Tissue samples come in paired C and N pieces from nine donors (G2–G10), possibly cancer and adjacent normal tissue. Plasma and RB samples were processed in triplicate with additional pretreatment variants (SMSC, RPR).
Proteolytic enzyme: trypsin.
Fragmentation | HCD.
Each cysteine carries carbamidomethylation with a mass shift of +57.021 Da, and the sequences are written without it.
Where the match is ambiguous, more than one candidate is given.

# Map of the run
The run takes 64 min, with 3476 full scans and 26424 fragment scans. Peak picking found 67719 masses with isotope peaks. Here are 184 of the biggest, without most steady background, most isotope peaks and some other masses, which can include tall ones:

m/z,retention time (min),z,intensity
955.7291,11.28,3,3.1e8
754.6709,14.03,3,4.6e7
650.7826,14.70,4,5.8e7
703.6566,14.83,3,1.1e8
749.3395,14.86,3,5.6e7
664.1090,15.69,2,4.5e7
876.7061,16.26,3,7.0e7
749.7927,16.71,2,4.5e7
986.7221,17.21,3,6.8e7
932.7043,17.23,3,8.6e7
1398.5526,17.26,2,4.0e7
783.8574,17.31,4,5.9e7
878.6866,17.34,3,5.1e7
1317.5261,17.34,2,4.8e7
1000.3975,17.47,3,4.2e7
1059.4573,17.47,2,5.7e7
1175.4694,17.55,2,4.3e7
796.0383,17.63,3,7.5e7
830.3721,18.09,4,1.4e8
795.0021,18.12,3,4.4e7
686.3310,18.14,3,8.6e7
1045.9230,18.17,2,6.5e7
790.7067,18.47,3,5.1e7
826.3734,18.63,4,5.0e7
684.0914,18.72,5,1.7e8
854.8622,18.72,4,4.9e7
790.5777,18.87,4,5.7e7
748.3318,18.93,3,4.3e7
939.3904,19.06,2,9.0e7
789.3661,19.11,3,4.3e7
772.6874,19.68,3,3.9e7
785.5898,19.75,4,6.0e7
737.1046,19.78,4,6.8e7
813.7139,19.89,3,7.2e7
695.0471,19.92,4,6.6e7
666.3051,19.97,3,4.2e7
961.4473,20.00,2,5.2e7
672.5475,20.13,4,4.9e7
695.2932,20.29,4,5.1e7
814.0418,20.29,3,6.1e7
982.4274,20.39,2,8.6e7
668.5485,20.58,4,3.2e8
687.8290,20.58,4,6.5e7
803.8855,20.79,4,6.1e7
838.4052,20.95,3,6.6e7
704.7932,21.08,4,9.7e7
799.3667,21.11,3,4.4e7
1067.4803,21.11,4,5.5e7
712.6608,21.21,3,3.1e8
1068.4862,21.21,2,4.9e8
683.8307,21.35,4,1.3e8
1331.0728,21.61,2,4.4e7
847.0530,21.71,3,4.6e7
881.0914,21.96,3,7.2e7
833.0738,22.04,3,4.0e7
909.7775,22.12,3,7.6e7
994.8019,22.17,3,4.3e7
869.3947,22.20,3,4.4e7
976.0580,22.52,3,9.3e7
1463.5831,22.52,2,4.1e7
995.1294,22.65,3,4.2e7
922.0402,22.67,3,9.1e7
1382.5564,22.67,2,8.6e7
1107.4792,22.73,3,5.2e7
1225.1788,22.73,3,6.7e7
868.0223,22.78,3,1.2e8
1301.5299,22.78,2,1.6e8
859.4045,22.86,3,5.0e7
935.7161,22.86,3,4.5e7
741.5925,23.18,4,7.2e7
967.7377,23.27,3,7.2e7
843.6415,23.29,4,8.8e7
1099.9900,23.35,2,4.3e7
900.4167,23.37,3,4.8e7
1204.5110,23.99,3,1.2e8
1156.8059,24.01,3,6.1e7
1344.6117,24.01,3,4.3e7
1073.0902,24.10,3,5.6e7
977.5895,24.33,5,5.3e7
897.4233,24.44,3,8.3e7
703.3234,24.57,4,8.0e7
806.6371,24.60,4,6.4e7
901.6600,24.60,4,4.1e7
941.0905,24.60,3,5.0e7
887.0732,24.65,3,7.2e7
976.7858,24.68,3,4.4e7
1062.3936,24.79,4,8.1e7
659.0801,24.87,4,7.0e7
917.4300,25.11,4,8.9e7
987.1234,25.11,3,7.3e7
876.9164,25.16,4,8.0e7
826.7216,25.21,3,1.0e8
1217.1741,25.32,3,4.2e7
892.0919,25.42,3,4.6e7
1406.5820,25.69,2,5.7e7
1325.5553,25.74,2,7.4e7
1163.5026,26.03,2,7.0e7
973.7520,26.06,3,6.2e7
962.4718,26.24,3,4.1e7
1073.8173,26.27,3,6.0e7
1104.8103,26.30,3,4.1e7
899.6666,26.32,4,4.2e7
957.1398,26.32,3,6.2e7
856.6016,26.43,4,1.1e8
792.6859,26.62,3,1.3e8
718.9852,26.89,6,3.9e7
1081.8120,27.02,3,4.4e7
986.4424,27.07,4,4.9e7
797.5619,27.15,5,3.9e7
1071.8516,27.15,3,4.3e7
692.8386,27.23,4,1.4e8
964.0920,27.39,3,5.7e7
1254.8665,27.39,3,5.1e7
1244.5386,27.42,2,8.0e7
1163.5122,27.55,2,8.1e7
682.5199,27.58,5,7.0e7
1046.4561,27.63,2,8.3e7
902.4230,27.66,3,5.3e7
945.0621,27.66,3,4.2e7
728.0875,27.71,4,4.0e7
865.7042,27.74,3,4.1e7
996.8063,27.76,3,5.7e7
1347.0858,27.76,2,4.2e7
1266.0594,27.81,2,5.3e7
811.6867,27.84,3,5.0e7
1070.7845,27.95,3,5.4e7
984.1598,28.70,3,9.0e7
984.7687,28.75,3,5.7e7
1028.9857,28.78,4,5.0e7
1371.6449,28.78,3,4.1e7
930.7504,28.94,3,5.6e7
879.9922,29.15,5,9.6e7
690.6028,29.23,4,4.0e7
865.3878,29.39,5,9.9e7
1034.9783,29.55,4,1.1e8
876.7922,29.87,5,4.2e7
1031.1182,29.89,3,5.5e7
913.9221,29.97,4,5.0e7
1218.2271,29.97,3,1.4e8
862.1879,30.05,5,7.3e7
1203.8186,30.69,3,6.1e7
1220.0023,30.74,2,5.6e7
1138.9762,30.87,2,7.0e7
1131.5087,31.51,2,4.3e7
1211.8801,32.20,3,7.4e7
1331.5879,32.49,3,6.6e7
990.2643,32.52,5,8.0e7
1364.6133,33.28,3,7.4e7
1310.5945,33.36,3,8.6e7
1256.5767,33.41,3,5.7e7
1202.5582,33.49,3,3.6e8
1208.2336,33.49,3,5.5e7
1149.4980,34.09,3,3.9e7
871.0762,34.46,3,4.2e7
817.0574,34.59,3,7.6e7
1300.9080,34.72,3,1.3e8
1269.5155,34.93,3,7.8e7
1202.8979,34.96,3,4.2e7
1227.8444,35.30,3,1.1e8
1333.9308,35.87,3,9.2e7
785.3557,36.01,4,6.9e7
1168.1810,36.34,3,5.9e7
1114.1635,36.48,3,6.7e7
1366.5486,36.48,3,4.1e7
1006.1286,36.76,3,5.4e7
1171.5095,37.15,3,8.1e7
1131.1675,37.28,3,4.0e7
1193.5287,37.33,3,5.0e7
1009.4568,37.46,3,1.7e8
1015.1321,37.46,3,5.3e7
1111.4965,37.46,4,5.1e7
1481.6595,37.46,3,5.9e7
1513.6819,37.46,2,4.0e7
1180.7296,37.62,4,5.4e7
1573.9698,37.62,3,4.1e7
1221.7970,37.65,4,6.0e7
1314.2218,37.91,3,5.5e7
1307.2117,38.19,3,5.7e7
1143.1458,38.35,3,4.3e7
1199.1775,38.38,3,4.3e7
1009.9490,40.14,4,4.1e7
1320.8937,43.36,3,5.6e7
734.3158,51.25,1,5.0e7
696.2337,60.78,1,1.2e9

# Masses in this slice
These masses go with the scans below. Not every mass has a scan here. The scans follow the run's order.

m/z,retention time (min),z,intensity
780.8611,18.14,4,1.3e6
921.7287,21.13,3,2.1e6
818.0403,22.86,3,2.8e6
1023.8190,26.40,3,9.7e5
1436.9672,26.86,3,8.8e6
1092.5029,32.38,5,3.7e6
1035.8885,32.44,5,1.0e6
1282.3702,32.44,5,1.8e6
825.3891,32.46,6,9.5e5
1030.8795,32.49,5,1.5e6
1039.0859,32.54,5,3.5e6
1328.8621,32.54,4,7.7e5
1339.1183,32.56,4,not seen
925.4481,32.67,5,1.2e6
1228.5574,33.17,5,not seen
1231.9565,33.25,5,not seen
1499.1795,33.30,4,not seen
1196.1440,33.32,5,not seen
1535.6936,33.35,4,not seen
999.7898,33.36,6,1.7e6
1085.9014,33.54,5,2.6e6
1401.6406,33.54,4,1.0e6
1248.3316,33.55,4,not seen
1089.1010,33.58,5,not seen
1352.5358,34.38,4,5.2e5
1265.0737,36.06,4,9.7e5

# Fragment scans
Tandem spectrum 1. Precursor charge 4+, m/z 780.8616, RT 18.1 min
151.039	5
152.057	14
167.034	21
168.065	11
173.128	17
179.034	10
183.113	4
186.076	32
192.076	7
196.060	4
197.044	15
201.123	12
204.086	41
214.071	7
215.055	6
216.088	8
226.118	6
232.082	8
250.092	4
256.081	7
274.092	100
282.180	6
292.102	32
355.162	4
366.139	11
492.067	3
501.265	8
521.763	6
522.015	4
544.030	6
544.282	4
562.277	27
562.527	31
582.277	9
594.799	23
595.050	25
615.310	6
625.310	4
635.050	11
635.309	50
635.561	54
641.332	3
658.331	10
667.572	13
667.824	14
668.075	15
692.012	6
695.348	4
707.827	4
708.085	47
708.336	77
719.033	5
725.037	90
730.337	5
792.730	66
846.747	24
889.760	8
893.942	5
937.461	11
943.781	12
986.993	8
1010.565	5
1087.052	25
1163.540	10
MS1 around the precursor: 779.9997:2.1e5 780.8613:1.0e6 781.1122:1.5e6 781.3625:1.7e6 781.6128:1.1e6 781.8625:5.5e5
Peak identities:
501.265  y4
615.310  y5
730.337  y6
1163.540  y10
582.277  y10^2+
893.942  y16^2+
937.461  y17^2+
625.310  y17^3+
986.993  y18^2+
658.331  y18^3+
692.012  y19^3+
201.123  b2
1010.565  b10
183.113  b2-18
282.180  b3-18
173.128  a2
168.065  HexNAc-2H2O
186.076  HexNAc-H2O
204.086  HexNAc
274.092  NeuAc-H2O
292.102  NeuAc
366.139  HexHexNAc
544.030  Y0^4+
594.799  Y1^4+
725.037  Y0^3+
792.730  Y1^3+
1087.052  Y0^2+
226.118  internal PQ
355.162  internal PQE
544.282  Y0^4+ iso1
595.050  Y1^4+ iso1
Best hit: VTVSGKITHSPQAHDNPQEK with O-linked sugar of composition HexNAc1Hex1NeuAc2 (+947.323 Da) (unlocalised) (prob. 0.90)

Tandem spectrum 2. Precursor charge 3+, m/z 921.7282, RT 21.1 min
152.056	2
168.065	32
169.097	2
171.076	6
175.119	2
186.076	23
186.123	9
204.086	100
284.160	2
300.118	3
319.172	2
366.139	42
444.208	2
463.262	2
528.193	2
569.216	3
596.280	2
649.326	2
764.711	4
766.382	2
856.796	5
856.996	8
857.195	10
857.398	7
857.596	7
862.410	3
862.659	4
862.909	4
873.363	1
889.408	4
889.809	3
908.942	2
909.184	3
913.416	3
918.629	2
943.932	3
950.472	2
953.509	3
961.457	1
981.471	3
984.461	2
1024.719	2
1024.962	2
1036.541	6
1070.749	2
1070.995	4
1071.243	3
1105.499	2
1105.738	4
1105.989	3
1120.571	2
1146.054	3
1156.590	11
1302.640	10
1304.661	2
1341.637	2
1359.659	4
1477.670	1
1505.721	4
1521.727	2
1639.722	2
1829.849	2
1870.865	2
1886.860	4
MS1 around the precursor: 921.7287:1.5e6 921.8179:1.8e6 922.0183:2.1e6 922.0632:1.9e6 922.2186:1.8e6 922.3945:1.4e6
Peak identities: no assignments
Best hit: not identified

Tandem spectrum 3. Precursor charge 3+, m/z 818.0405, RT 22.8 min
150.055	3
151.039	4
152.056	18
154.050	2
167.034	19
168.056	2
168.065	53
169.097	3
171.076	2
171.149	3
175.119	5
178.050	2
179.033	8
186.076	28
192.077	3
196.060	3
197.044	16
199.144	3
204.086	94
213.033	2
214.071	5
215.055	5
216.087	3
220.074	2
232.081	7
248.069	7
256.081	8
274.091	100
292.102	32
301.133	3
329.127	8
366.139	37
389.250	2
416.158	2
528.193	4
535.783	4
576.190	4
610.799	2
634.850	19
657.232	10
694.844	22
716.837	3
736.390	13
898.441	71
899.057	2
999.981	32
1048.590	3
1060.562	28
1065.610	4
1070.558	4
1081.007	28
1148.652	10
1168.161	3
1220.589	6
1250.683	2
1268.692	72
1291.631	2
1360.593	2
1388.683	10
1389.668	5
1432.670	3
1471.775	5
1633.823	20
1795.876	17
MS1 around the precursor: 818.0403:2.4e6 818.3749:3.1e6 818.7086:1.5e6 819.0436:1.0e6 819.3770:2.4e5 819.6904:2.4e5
Peak identities:
175.119  y1
199.144  b2
736.390  y7-18
171.149  a2
168.065  HexNAc-2H2O
186.076  HexNAc-H2O
204.086  HexNAc
274.091  NeuAc-H2O
292.102  NeuAc
366.139  HexHexNAc
528.193  Hex2HexNAc
634.850  Y1^2+
657.232  HexHexNAcNeuAc
898.441  Y4^2+
1065.610  Y0
1268.692  Y1
1471.775  Y2
1633.823  Y3
1795.876  Y4
Best hit: VVLGAHN(HexNAc3Hex3NeuAc1)LSR (prob. 0.90)

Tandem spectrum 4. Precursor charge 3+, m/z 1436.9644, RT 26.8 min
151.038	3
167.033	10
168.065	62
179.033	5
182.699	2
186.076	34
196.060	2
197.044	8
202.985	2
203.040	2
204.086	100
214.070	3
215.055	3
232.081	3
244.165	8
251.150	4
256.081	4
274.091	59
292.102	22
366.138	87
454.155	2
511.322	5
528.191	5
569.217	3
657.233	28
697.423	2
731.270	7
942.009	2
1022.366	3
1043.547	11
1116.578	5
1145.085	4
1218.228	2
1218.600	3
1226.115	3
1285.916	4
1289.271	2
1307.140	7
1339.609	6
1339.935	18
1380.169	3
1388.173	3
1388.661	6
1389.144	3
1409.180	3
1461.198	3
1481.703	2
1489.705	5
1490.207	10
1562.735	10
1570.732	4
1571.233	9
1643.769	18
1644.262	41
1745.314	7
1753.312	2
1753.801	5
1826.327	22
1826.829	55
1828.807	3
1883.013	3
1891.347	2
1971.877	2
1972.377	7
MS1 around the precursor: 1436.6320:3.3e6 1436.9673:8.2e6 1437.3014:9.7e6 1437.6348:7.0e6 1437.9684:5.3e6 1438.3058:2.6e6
Peak identities:
244.165  y2
511.322  y5
697.423  y7
251.150  b2
168.065  HexNAc-2H2O
186.076  HexNAc-H2O
204.086  HexNAc
274.091  NeuAc-H2O
292.102  NeuAc
366.138  HexHexNAc
528.191  Hex2HexNAc
657.233  HexHexNAcNeuAc
942.009  Y0^2+
1043.547  Y1^2+
1116.578  Y1+Fuc^2+
1145.085  Y2^2+
1226.115  Y3^2+
1307.140  Y4^2+
1388.173  Y5^2+
1883.013  Y0
Best hit: LHINHNN(HexNAc5Hex6Fuc1NeuAc1)LTESVGPLPK selected as M+1 (prob. 0.90)

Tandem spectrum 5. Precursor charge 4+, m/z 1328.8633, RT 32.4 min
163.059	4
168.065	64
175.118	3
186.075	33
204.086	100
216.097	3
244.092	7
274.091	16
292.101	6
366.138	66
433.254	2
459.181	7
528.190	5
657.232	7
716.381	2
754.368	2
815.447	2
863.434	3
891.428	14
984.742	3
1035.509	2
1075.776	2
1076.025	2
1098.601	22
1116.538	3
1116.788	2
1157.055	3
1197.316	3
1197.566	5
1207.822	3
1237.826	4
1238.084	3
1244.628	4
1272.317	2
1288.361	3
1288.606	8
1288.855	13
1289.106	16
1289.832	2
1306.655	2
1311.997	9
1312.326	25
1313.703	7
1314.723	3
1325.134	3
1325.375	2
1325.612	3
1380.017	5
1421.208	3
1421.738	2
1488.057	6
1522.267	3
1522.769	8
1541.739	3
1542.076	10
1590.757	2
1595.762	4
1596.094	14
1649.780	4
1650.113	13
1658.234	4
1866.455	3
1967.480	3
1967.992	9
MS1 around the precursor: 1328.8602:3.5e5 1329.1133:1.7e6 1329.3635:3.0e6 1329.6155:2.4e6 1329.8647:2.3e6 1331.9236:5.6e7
Peak identities:
175.118  y1
716.381  y5
815.447  y6
1098.601  y9
244.092  b2
459.181  b4
754.368  b7
891.428  b8
216.097  a2
863.434  a8
168.065  HexNAc-2H2O
186.075  HexNAc-H2O
204.086  HexNAc
366.138  HexHexNAc
528.190  Hex2HexNAc
1311.997  Y1^3+
1541.739  Y5^3+
1967.480  Y1^2+
433.254  internal PVVH
1312.326  Y1^3+ iso1
1542.076  Y5^3+ iso1
1967.992  Y1^2+ iso1
Best hit: DQNTPVVHPPPTPGSCGHGGVVNISKPSVVQLNWR with an N-glycan of about 1582 Da, composition not settled (prob. 0.90)

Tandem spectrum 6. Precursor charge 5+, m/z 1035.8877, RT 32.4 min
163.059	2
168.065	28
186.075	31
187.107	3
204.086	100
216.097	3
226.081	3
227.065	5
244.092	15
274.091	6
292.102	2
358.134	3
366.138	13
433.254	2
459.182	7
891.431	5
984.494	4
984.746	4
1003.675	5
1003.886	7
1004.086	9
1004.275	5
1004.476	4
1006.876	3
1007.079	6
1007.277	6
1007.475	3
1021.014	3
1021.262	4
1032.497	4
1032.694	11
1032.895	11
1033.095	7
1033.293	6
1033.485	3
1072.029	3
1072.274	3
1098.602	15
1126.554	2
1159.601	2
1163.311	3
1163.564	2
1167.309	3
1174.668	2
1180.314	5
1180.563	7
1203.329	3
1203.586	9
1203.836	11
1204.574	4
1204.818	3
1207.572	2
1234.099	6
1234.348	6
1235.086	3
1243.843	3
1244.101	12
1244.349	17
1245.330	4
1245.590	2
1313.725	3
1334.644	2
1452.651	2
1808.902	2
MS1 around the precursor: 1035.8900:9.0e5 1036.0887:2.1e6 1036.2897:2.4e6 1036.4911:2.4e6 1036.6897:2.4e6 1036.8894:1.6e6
Peak identities: no assignments
Best hit: no reliable match

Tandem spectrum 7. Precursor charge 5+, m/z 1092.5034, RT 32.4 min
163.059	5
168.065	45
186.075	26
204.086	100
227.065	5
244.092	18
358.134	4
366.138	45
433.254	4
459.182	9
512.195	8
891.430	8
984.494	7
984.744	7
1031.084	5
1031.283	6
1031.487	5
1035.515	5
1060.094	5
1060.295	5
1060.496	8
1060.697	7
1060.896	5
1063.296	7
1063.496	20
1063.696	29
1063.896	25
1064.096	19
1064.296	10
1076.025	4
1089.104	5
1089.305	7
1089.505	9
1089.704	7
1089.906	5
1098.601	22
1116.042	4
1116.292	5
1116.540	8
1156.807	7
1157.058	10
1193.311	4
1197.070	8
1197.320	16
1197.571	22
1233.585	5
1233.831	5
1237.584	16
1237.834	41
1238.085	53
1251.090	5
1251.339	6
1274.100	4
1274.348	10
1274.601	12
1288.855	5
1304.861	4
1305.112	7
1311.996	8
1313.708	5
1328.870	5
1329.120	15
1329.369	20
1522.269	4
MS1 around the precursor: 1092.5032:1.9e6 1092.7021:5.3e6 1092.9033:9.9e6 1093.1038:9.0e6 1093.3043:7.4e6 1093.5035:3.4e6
Peak identities: no assignments
Best hit: unassigned

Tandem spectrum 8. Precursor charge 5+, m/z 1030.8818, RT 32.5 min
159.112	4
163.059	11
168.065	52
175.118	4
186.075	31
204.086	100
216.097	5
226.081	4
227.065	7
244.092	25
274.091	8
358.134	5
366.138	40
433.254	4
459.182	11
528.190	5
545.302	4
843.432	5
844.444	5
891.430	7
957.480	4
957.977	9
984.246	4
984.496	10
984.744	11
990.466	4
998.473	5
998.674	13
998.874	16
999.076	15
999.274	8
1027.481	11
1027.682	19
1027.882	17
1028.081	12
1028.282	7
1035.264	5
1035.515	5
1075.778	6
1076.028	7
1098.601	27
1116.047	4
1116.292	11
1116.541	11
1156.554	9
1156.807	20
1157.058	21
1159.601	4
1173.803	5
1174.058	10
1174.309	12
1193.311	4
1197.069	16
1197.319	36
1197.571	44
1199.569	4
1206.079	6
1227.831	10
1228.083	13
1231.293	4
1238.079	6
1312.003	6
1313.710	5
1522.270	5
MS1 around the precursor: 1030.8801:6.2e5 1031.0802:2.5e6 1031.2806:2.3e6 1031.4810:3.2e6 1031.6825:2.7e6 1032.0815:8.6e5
Peak identities:
175.118  y1
1098.601  y9
244.092  b2
358.134  b3
459.182  b4
891.430  b8
226.081  b2-18
227.065  b2-17
216.097  a2
168.065  HexNAc-2H2O
186.075  HexNAc-H2O
204.086  HexNAc
366.138  HexHexNAc
528.190  Hex2HexNAc
984.246  Y1^4+
1116.047  Y4^4+
1156.554  Y5^4+
433.254  internal PVVH
984.496  Y1^4+ iso1
984.744  Y1^4+ iso2
1116.292  Y4^4+ iso1
1116.541  Y4^4+ iso2
1156.807  Y5^4+ iso1
1157.058  Y5^4+ iso2
Best hit: DQNTPVVHPPPTPGSCGHGGVVNISKPSVVQLNWR, glycosylated (about 1419 Da of glycan, composition uncertain) (prob. 0.90)

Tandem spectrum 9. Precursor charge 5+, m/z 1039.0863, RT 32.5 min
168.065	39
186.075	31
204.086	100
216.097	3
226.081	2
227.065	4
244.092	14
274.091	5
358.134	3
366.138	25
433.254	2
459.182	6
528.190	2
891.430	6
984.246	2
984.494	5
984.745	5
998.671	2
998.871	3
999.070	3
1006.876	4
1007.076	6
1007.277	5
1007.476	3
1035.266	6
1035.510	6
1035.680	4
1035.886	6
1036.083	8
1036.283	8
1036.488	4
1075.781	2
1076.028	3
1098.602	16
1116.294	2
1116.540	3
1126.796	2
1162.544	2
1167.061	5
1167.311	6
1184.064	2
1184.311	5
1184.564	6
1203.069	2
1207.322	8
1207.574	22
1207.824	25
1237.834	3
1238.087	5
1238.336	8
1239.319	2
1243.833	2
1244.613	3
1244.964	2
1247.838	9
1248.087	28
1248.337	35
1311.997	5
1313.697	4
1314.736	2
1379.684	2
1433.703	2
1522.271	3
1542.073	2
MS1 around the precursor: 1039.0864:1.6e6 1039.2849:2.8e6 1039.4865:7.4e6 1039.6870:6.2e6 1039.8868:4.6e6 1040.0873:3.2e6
Peak identities: no assignments
Best hit: unidentified

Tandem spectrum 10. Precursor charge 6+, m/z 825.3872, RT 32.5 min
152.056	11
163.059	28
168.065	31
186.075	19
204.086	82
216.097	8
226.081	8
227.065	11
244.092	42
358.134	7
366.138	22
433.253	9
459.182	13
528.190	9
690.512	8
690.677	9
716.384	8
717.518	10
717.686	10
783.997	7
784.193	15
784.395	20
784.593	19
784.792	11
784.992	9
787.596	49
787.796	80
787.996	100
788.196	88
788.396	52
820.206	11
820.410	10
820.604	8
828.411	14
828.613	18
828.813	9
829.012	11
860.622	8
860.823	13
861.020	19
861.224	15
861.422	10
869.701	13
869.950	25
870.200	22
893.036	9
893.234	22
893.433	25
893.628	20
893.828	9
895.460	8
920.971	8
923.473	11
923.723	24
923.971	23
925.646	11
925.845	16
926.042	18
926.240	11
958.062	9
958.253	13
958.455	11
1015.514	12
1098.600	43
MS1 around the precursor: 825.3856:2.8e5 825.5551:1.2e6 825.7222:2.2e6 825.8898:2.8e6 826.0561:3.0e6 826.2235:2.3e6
Peak identities: no assignments
Best hit: unknown

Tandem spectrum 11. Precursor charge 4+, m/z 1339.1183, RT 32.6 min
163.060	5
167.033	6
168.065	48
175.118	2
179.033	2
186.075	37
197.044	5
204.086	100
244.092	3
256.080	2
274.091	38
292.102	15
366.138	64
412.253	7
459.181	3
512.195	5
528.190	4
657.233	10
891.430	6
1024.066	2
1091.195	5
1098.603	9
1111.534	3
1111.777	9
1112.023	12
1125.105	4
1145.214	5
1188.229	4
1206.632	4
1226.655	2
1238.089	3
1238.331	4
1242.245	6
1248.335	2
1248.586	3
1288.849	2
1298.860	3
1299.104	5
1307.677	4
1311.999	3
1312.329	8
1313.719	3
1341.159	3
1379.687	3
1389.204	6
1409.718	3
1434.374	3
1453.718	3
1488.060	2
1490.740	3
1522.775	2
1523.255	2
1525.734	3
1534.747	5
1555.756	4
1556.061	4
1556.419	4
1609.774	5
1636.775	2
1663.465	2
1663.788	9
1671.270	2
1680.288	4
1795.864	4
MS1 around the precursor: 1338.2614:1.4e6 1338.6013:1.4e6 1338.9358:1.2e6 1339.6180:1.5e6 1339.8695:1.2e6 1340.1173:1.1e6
Peak identities:
175.118  y1
1098.603  y9
1313.719  y11
1024.066  y19^2+
244.092  b2
459.181  b4
891.430  b8
168.065  HexNAc-2H2O
186.075  HexNAc-H2O
204.086  HexNAc
366.138  HexHexNAc
528.190  Hex2HexNAc
1311.999  Y1^3+
1379.687  Y2^3+
412.253  internal KPSV
1312.329  Y1^3+ iso1
Best hit: DQNTPVVHPPPTPGSCGHGGVVNISKPSVVQLNWR, glycosylated (about 1623 Da of glycan, composition uncertain) (prob. 0.90)

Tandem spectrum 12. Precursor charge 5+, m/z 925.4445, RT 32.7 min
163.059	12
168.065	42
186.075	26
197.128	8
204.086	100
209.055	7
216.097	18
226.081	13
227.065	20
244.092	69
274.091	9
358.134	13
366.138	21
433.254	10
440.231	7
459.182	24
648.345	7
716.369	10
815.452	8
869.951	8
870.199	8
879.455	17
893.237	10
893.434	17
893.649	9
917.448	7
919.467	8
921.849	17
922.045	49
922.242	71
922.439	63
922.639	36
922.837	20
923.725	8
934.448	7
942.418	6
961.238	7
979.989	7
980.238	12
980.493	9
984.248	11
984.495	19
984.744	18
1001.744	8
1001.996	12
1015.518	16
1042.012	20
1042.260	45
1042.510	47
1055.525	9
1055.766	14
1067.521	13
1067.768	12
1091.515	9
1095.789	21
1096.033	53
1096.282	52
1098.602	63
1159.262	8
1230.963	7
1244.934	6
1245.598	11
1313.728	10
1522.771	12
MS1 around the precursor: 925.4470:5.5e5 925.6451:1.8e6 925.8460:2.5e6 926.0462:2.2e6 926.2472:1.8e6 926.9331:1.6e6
Peak identities: no assignments
Best hit: no peptide assigned

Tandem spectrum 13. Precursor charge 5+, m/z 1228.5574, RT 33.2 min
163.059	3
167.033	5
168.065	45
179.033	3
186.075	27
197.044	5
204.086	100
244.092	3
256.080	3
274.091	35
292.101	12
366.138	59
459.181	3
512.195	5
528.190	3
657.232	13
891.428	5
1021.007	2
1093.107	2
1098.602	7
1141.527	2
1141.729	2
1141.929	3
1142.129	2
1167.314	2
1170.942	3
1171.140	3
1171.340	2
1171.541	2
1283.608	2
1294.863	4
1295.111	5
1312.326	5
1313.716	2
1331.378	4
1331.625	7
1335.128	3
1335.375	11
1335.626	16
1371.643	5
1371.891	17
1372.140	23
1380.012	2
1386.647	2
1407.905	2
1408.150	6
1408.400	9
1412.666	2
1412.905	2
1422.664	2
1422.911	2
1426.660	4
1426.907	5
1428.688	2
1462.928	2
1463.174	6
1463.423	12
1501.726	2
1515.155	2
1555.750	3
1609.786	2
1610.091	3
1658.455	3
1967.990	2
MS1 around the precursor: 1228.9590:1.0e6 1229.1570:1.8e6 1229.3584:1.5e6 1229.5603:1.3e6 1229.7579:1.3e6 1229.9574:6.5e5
Peak identities: no assignments
Best hit: no peptide assigned

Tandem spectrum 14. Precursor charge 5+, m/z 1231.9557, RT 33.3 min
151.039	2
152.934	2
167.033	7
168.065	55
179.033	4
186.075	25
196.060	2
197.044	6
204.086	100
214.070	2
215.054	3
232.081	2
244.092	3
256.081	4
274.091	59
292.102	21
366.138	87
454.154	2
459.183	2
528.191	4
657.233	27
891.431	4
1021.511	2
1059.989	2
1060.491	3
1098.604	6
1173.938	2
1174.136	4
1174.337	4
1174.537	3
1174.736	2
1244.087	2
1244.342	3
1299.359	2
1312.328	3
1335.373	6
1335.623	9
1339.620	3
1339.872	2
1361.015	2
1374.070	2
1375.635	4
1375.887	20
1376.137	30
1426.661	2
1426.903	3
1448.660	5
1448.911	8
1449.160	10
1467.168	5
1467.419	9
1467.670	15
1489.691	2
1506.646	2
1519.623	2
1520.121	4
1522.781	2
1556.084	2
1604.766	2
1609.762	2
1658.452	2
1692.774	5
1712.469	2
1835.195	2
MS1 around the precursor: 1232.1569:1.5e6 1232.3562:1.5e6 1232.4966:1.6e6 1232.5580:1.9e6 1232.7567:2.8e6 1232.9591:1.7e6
Peak identities: no assignments
Best hit: none found

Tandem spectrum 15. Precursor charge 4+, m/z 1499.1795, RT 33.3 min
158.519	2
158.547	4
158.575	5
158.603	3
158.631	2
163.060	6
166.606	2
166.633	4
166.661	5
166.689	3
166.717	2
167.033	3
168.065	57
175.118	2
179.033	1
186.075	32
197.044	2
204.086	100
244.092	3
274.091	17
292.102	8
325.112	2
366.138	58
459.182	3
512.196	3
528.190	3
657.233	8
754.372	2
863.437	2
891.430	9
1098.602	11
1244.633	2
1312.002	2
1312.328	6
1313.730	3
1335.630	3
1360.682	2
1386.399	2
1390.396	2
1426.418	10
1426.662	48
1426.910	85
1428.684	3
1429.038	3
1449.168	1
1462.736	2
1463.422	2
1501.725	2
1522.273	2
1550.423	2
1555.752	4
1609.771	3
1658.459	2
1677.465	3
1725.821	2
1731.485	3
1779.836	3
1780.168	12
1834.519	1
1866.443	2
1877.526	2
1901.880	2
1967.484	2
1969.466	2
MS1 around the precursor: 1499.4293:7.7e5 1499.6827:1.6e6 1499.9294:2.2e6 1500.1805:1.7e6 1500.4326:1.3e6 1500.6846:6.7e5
Peak identities:
175.118  y1
1098.602  y9
1313.730  y11
244.092  b2
459.182  b4
754.372  b7
891.430  b8
863.437  a8
168.065  HexNAc-2H2O
186.075  HexNAc-H2O
204.086  HexNAc
274.091  NeuAc-H2O
292.102  NeuAc
366.138  HexHexNAc
512.196  HexHexNAcFuc
528.190  Hex2HexNAc
657.233  HexHexNAcNeuAc
1360.682  Y1+Fuc^3+
1967.484  Y1^2+
Best hit: DQNTPVVHPPPTPGSCGHGGVVN(HexNAc5Hex5Fuc1NeuAc1)ISKPSVVQLNWR (prob. 0.90)

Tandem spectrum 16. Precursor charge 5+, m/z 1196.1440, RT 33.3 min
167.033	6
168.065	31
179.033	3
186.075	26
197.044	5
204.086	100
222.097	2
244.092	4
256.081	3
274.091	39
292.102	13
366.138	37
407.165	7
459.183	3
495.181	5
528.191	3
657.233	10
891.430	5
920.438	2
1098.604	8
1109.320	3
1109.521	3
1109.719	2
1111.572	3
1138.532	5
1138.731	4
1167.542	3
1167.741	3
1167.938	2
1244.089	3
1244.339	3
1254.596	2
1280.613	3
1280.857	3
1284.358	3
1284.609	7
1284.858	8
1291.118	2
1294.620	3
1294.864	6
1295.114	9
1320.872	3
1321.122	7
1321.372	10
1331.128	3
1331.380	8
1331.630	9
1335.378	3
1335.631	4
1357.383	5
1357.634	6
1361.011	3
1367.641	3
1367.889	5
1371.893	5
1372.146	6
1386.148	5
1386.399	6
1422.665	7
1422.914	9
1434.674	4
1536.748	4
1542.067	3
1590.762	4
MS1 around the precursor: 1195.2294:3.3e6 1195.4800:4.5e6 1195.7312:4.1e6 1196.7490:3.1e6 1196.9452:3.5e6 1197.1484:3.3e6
Peak identities: no assignments
Best hit: none found

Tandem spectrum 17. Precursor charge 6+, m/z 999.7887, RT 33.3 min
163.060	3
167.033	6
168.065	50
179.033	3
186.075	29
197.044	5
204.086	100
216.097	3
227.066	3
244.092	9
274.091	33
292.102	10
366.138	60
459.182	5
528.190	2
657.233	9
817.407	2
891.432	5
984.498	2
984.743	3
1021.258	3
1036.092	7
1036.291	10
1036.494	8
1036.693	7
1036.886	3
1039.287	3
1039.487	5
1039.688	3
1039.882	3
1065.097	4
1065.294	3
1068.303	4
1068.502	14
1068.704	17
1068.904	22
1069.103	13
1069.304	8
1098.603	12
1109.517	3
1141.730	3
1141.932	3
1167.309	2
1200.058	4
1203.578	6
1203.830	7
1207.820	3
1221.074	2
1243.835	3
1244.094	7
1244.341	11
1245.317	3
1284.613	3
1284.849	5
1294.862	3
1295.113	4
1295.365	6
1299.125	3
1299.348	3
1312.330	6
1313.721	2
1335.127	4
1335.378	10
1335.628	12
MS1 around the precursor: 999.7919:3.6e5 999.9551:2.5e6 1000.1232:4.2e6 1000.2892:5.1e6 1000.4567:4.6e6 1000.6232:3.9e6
Peak identities: no assignments
Best hit: unidentified

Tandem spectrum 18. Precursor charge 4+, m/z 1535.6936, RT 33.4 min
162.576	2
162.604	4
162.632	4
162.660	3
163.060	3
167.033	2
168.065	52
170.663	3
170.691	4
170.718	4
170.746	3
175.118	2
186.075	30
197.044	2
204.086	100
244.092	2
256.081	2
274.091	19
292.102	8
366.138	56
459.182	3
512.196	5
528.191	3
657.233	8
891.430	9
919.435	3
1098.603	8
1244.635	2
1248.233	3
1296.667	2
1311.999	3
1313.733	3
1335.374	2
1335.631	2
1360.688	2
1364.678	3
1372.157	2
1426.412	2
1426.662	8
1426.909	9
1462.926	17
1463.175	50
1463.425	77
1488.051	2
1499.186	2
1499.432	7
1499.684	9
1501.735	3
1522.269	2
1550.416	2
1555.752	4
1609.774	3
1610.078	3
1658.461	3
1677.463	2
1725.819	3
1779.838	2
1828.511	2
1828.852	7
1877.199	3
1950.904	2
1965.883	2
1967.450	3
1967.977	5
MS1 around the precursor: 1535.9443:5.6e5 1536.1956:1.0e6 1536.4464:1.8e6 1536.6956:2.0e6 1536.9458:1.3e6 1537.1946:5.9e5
Peak identities: no assignments
Best hit: no reliable match

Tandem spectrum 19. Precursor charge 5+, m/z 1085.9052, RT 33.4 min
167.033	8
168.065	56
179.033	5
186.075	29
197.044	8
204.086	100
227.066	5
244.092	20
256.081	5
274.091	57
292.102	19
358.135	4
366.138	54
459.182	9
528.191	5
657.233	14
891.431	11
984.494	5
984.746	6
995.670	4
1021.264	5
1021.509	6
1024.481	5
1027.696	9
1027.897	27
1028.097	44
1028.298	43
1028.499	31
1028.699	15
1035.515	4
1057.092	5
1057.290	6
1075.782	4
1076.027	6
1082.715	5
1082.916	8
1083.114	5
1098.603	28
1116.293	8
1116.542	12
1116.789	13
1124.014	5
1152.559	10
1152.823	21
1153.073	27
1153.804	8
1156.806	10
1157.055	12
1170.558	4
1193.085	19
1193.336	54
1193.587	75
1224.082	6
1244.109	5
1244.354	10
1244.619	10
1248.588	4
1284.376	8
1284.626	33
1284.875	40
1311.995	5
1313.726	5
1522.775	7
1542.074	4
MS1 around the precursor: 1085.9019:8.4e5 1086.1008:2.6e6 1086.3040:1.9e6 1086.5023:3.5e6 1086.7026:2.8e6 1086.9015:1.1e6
Peak identities: no assignments
Best hit: no reliable match

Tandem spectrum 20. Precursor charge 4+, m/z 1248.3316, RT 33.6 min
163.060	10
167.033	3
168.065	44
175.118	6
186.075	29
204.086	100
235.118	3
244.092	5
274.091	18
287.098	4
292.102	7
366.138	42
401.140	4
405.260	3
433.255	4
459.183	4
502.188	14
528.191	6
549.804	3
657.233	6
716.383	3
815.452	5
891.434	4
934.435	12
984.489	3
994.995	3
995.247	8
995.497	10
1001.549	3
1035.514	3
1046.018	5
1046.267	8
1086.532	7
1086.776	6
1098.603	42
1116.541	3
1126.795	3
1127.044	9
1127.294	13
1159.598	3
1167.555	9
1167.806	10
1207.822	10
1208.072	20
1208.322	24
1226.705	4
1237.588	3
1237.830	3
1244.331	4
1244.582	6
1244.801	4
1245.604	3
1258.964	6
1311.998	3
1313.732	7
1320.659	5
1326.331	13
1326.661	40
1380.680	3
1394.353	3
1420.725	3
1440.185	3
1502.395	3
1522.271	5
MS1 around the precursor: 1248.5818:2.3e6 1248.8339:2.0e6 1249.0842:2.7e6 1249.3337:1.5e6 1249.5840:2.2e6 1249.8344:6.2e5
Peak identities: no assignments
Best hit: not identified

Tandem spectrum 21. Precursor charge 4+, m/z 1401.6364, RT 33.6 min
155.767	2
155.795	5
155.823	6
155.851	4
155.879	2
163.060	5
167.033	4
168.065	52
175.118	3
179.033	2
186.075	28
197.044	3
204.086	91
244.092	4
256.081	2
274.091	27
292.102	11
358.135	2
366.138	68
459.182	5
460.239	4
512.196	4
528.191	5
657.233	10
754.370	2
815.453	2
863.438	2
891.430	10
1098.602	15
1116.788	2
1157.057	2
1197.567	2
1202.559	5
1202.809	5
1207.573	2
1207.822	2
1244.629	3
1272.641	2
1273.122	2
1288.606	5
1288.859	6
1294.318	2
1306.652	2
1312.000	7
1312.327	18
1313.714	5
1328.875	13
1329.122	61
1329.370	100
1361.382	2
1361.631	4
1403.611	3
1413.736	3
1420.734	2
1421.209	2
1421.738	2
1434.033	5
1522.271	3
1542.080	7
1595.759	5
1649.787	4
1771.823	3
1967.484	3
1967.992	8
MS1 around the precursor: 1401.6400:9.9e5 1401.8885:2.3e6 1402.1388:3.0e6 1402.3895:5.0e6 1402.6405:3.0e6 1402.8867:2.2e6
Peak identities: no assignments
Best hit: no peptide assigned

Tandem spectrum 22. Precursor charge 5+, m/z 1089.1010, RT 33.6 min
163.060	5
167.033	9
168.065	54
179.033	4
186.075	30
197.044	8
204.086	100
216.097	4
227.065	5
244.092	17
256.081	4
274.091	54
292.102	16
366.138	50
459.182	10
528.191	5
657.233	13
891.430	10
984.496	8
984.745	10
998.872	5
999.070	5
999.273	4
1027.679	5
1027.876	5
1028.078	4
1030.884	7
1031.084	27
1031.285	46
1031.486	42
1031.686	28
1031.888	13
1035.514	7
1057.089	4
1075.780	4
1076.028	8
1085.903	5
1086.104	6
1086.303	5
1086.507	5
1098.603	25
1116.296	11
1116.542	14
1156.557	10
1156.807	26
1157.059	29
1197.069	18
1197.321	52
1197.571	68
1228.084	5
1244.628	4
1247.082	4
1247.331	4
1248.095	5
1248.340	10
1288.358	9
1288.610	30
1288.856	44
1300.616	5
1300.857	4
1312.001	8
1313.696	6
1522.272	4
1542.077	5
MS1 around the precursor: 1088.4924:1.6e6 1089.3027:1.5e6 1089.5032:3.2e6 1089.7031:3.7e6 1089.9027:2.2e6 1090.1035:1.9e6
Peak identities: no assignments
Best hit: no peptide assigned

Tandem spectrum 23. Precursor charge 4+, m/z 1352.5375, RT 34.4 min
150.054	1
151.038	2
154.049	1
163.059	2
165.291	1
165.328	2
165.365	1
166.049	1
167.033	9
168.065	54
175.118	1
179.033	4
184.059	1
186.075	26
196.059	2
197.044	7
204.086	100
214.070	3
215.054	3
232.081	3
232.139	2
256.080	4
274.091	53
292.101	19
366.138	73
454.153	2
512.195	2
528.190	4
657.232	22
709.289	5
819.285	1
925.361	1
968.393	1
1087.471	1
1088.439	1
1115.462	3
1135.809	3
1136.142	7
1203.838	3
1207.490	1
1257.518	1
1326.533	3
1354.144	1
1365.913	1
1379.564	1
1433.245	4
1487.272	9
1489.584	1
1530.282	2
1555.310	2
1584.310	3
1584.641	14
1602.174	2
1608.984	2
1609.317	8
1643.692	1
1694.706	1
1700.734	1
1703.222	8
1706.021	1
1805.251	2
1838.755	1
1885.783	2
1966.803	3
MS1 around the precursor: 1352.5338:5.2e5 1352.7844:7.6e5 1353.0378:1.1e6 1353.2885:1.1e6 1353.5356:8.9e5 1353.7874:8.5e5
Peak identities:
175.118  y1
232.139  y2
709.289  y6
925.361  y8
968.393  b10
1115.462  b11
1257.518  y20-18^2+
1087.471  a11
168.065  HexNAc-2H2O
186.075  HexNAc-H2O
204.086  HexNAc
274.091  NeuAc-H2O
292.101  NeuAc
366.138  HexHexNAc
528.190  Hex2HexNAc
657.232  HexHexNAcNeuAc
1135.809  Y1^3+
1703.222  Y1^2+
1885.783  Y3^2+
1966.803  Y4^2+
1136.142  Y1^3+ iso1
Best hit: GGNSNGALCHFPFLYNNHNYTDCTSEGR plus an N-glycan near 2205 Da; its composition is open (prob. 0.90)

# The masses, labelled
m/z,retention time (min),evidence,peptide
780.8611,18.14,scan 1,VTVSGKITHSPQAHDNPQEK + O-linked sugar of composition HexNAc1Hex1NeuAc2 (+947.323 Da) (site open)
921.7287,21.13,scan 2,unknown
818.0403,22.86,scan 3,VVLGAHN(HexNAc3Hex3NeuAc1)LSR
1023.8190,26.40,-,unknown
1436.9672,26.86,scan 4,LHINHNN(HexNAc5Hex6Fuc1NeuAc1)LTESVGPLPK selected as M+1
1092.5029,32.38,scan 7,unknown
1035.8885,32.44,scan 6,unknown
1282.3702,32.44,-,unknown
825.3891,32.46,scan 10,unknown
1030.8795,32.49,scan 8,DQNTPVVHPPPTPGSCGHGGVVNISKPSVVQLNWR carrying about 1419 Da of N-glycan of unsettled composition
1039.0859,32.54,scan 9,unknown
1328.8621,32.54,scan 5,DQNTPVVHPPPTPGSCGHGGVVNISKPSVVQLNWR plus an N-glycan near 1582 Da; its composition is open
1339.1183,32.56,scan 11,DQNTPVVHPPPTPGSCGHGGVVNISKPSVVQLNWR plus an N-glycan near 1623 Da; its composition is open
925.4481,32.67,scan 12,unknown
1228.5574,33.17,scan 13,unknown
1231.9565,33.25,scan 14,unknown
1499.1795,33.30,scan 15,DQNTPVVHPPPTPGSCGHGGVVN(HexNAc5Hex5Fuc1NeuAc1)ISKPSVVQLNWR
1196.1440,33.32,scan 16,unknown
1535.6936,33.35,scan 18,unknown
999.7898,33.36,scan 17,unknown
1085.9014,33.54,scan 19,unknown
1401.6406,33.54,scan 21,unknown
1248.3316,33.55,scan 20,unknown
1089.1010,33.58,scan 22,unknown
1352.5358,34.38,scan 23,GGNSNGALCHFPFLYNNHNYTDCTSEGR carrying about 2205 Da of N-glycan of unsettled composition
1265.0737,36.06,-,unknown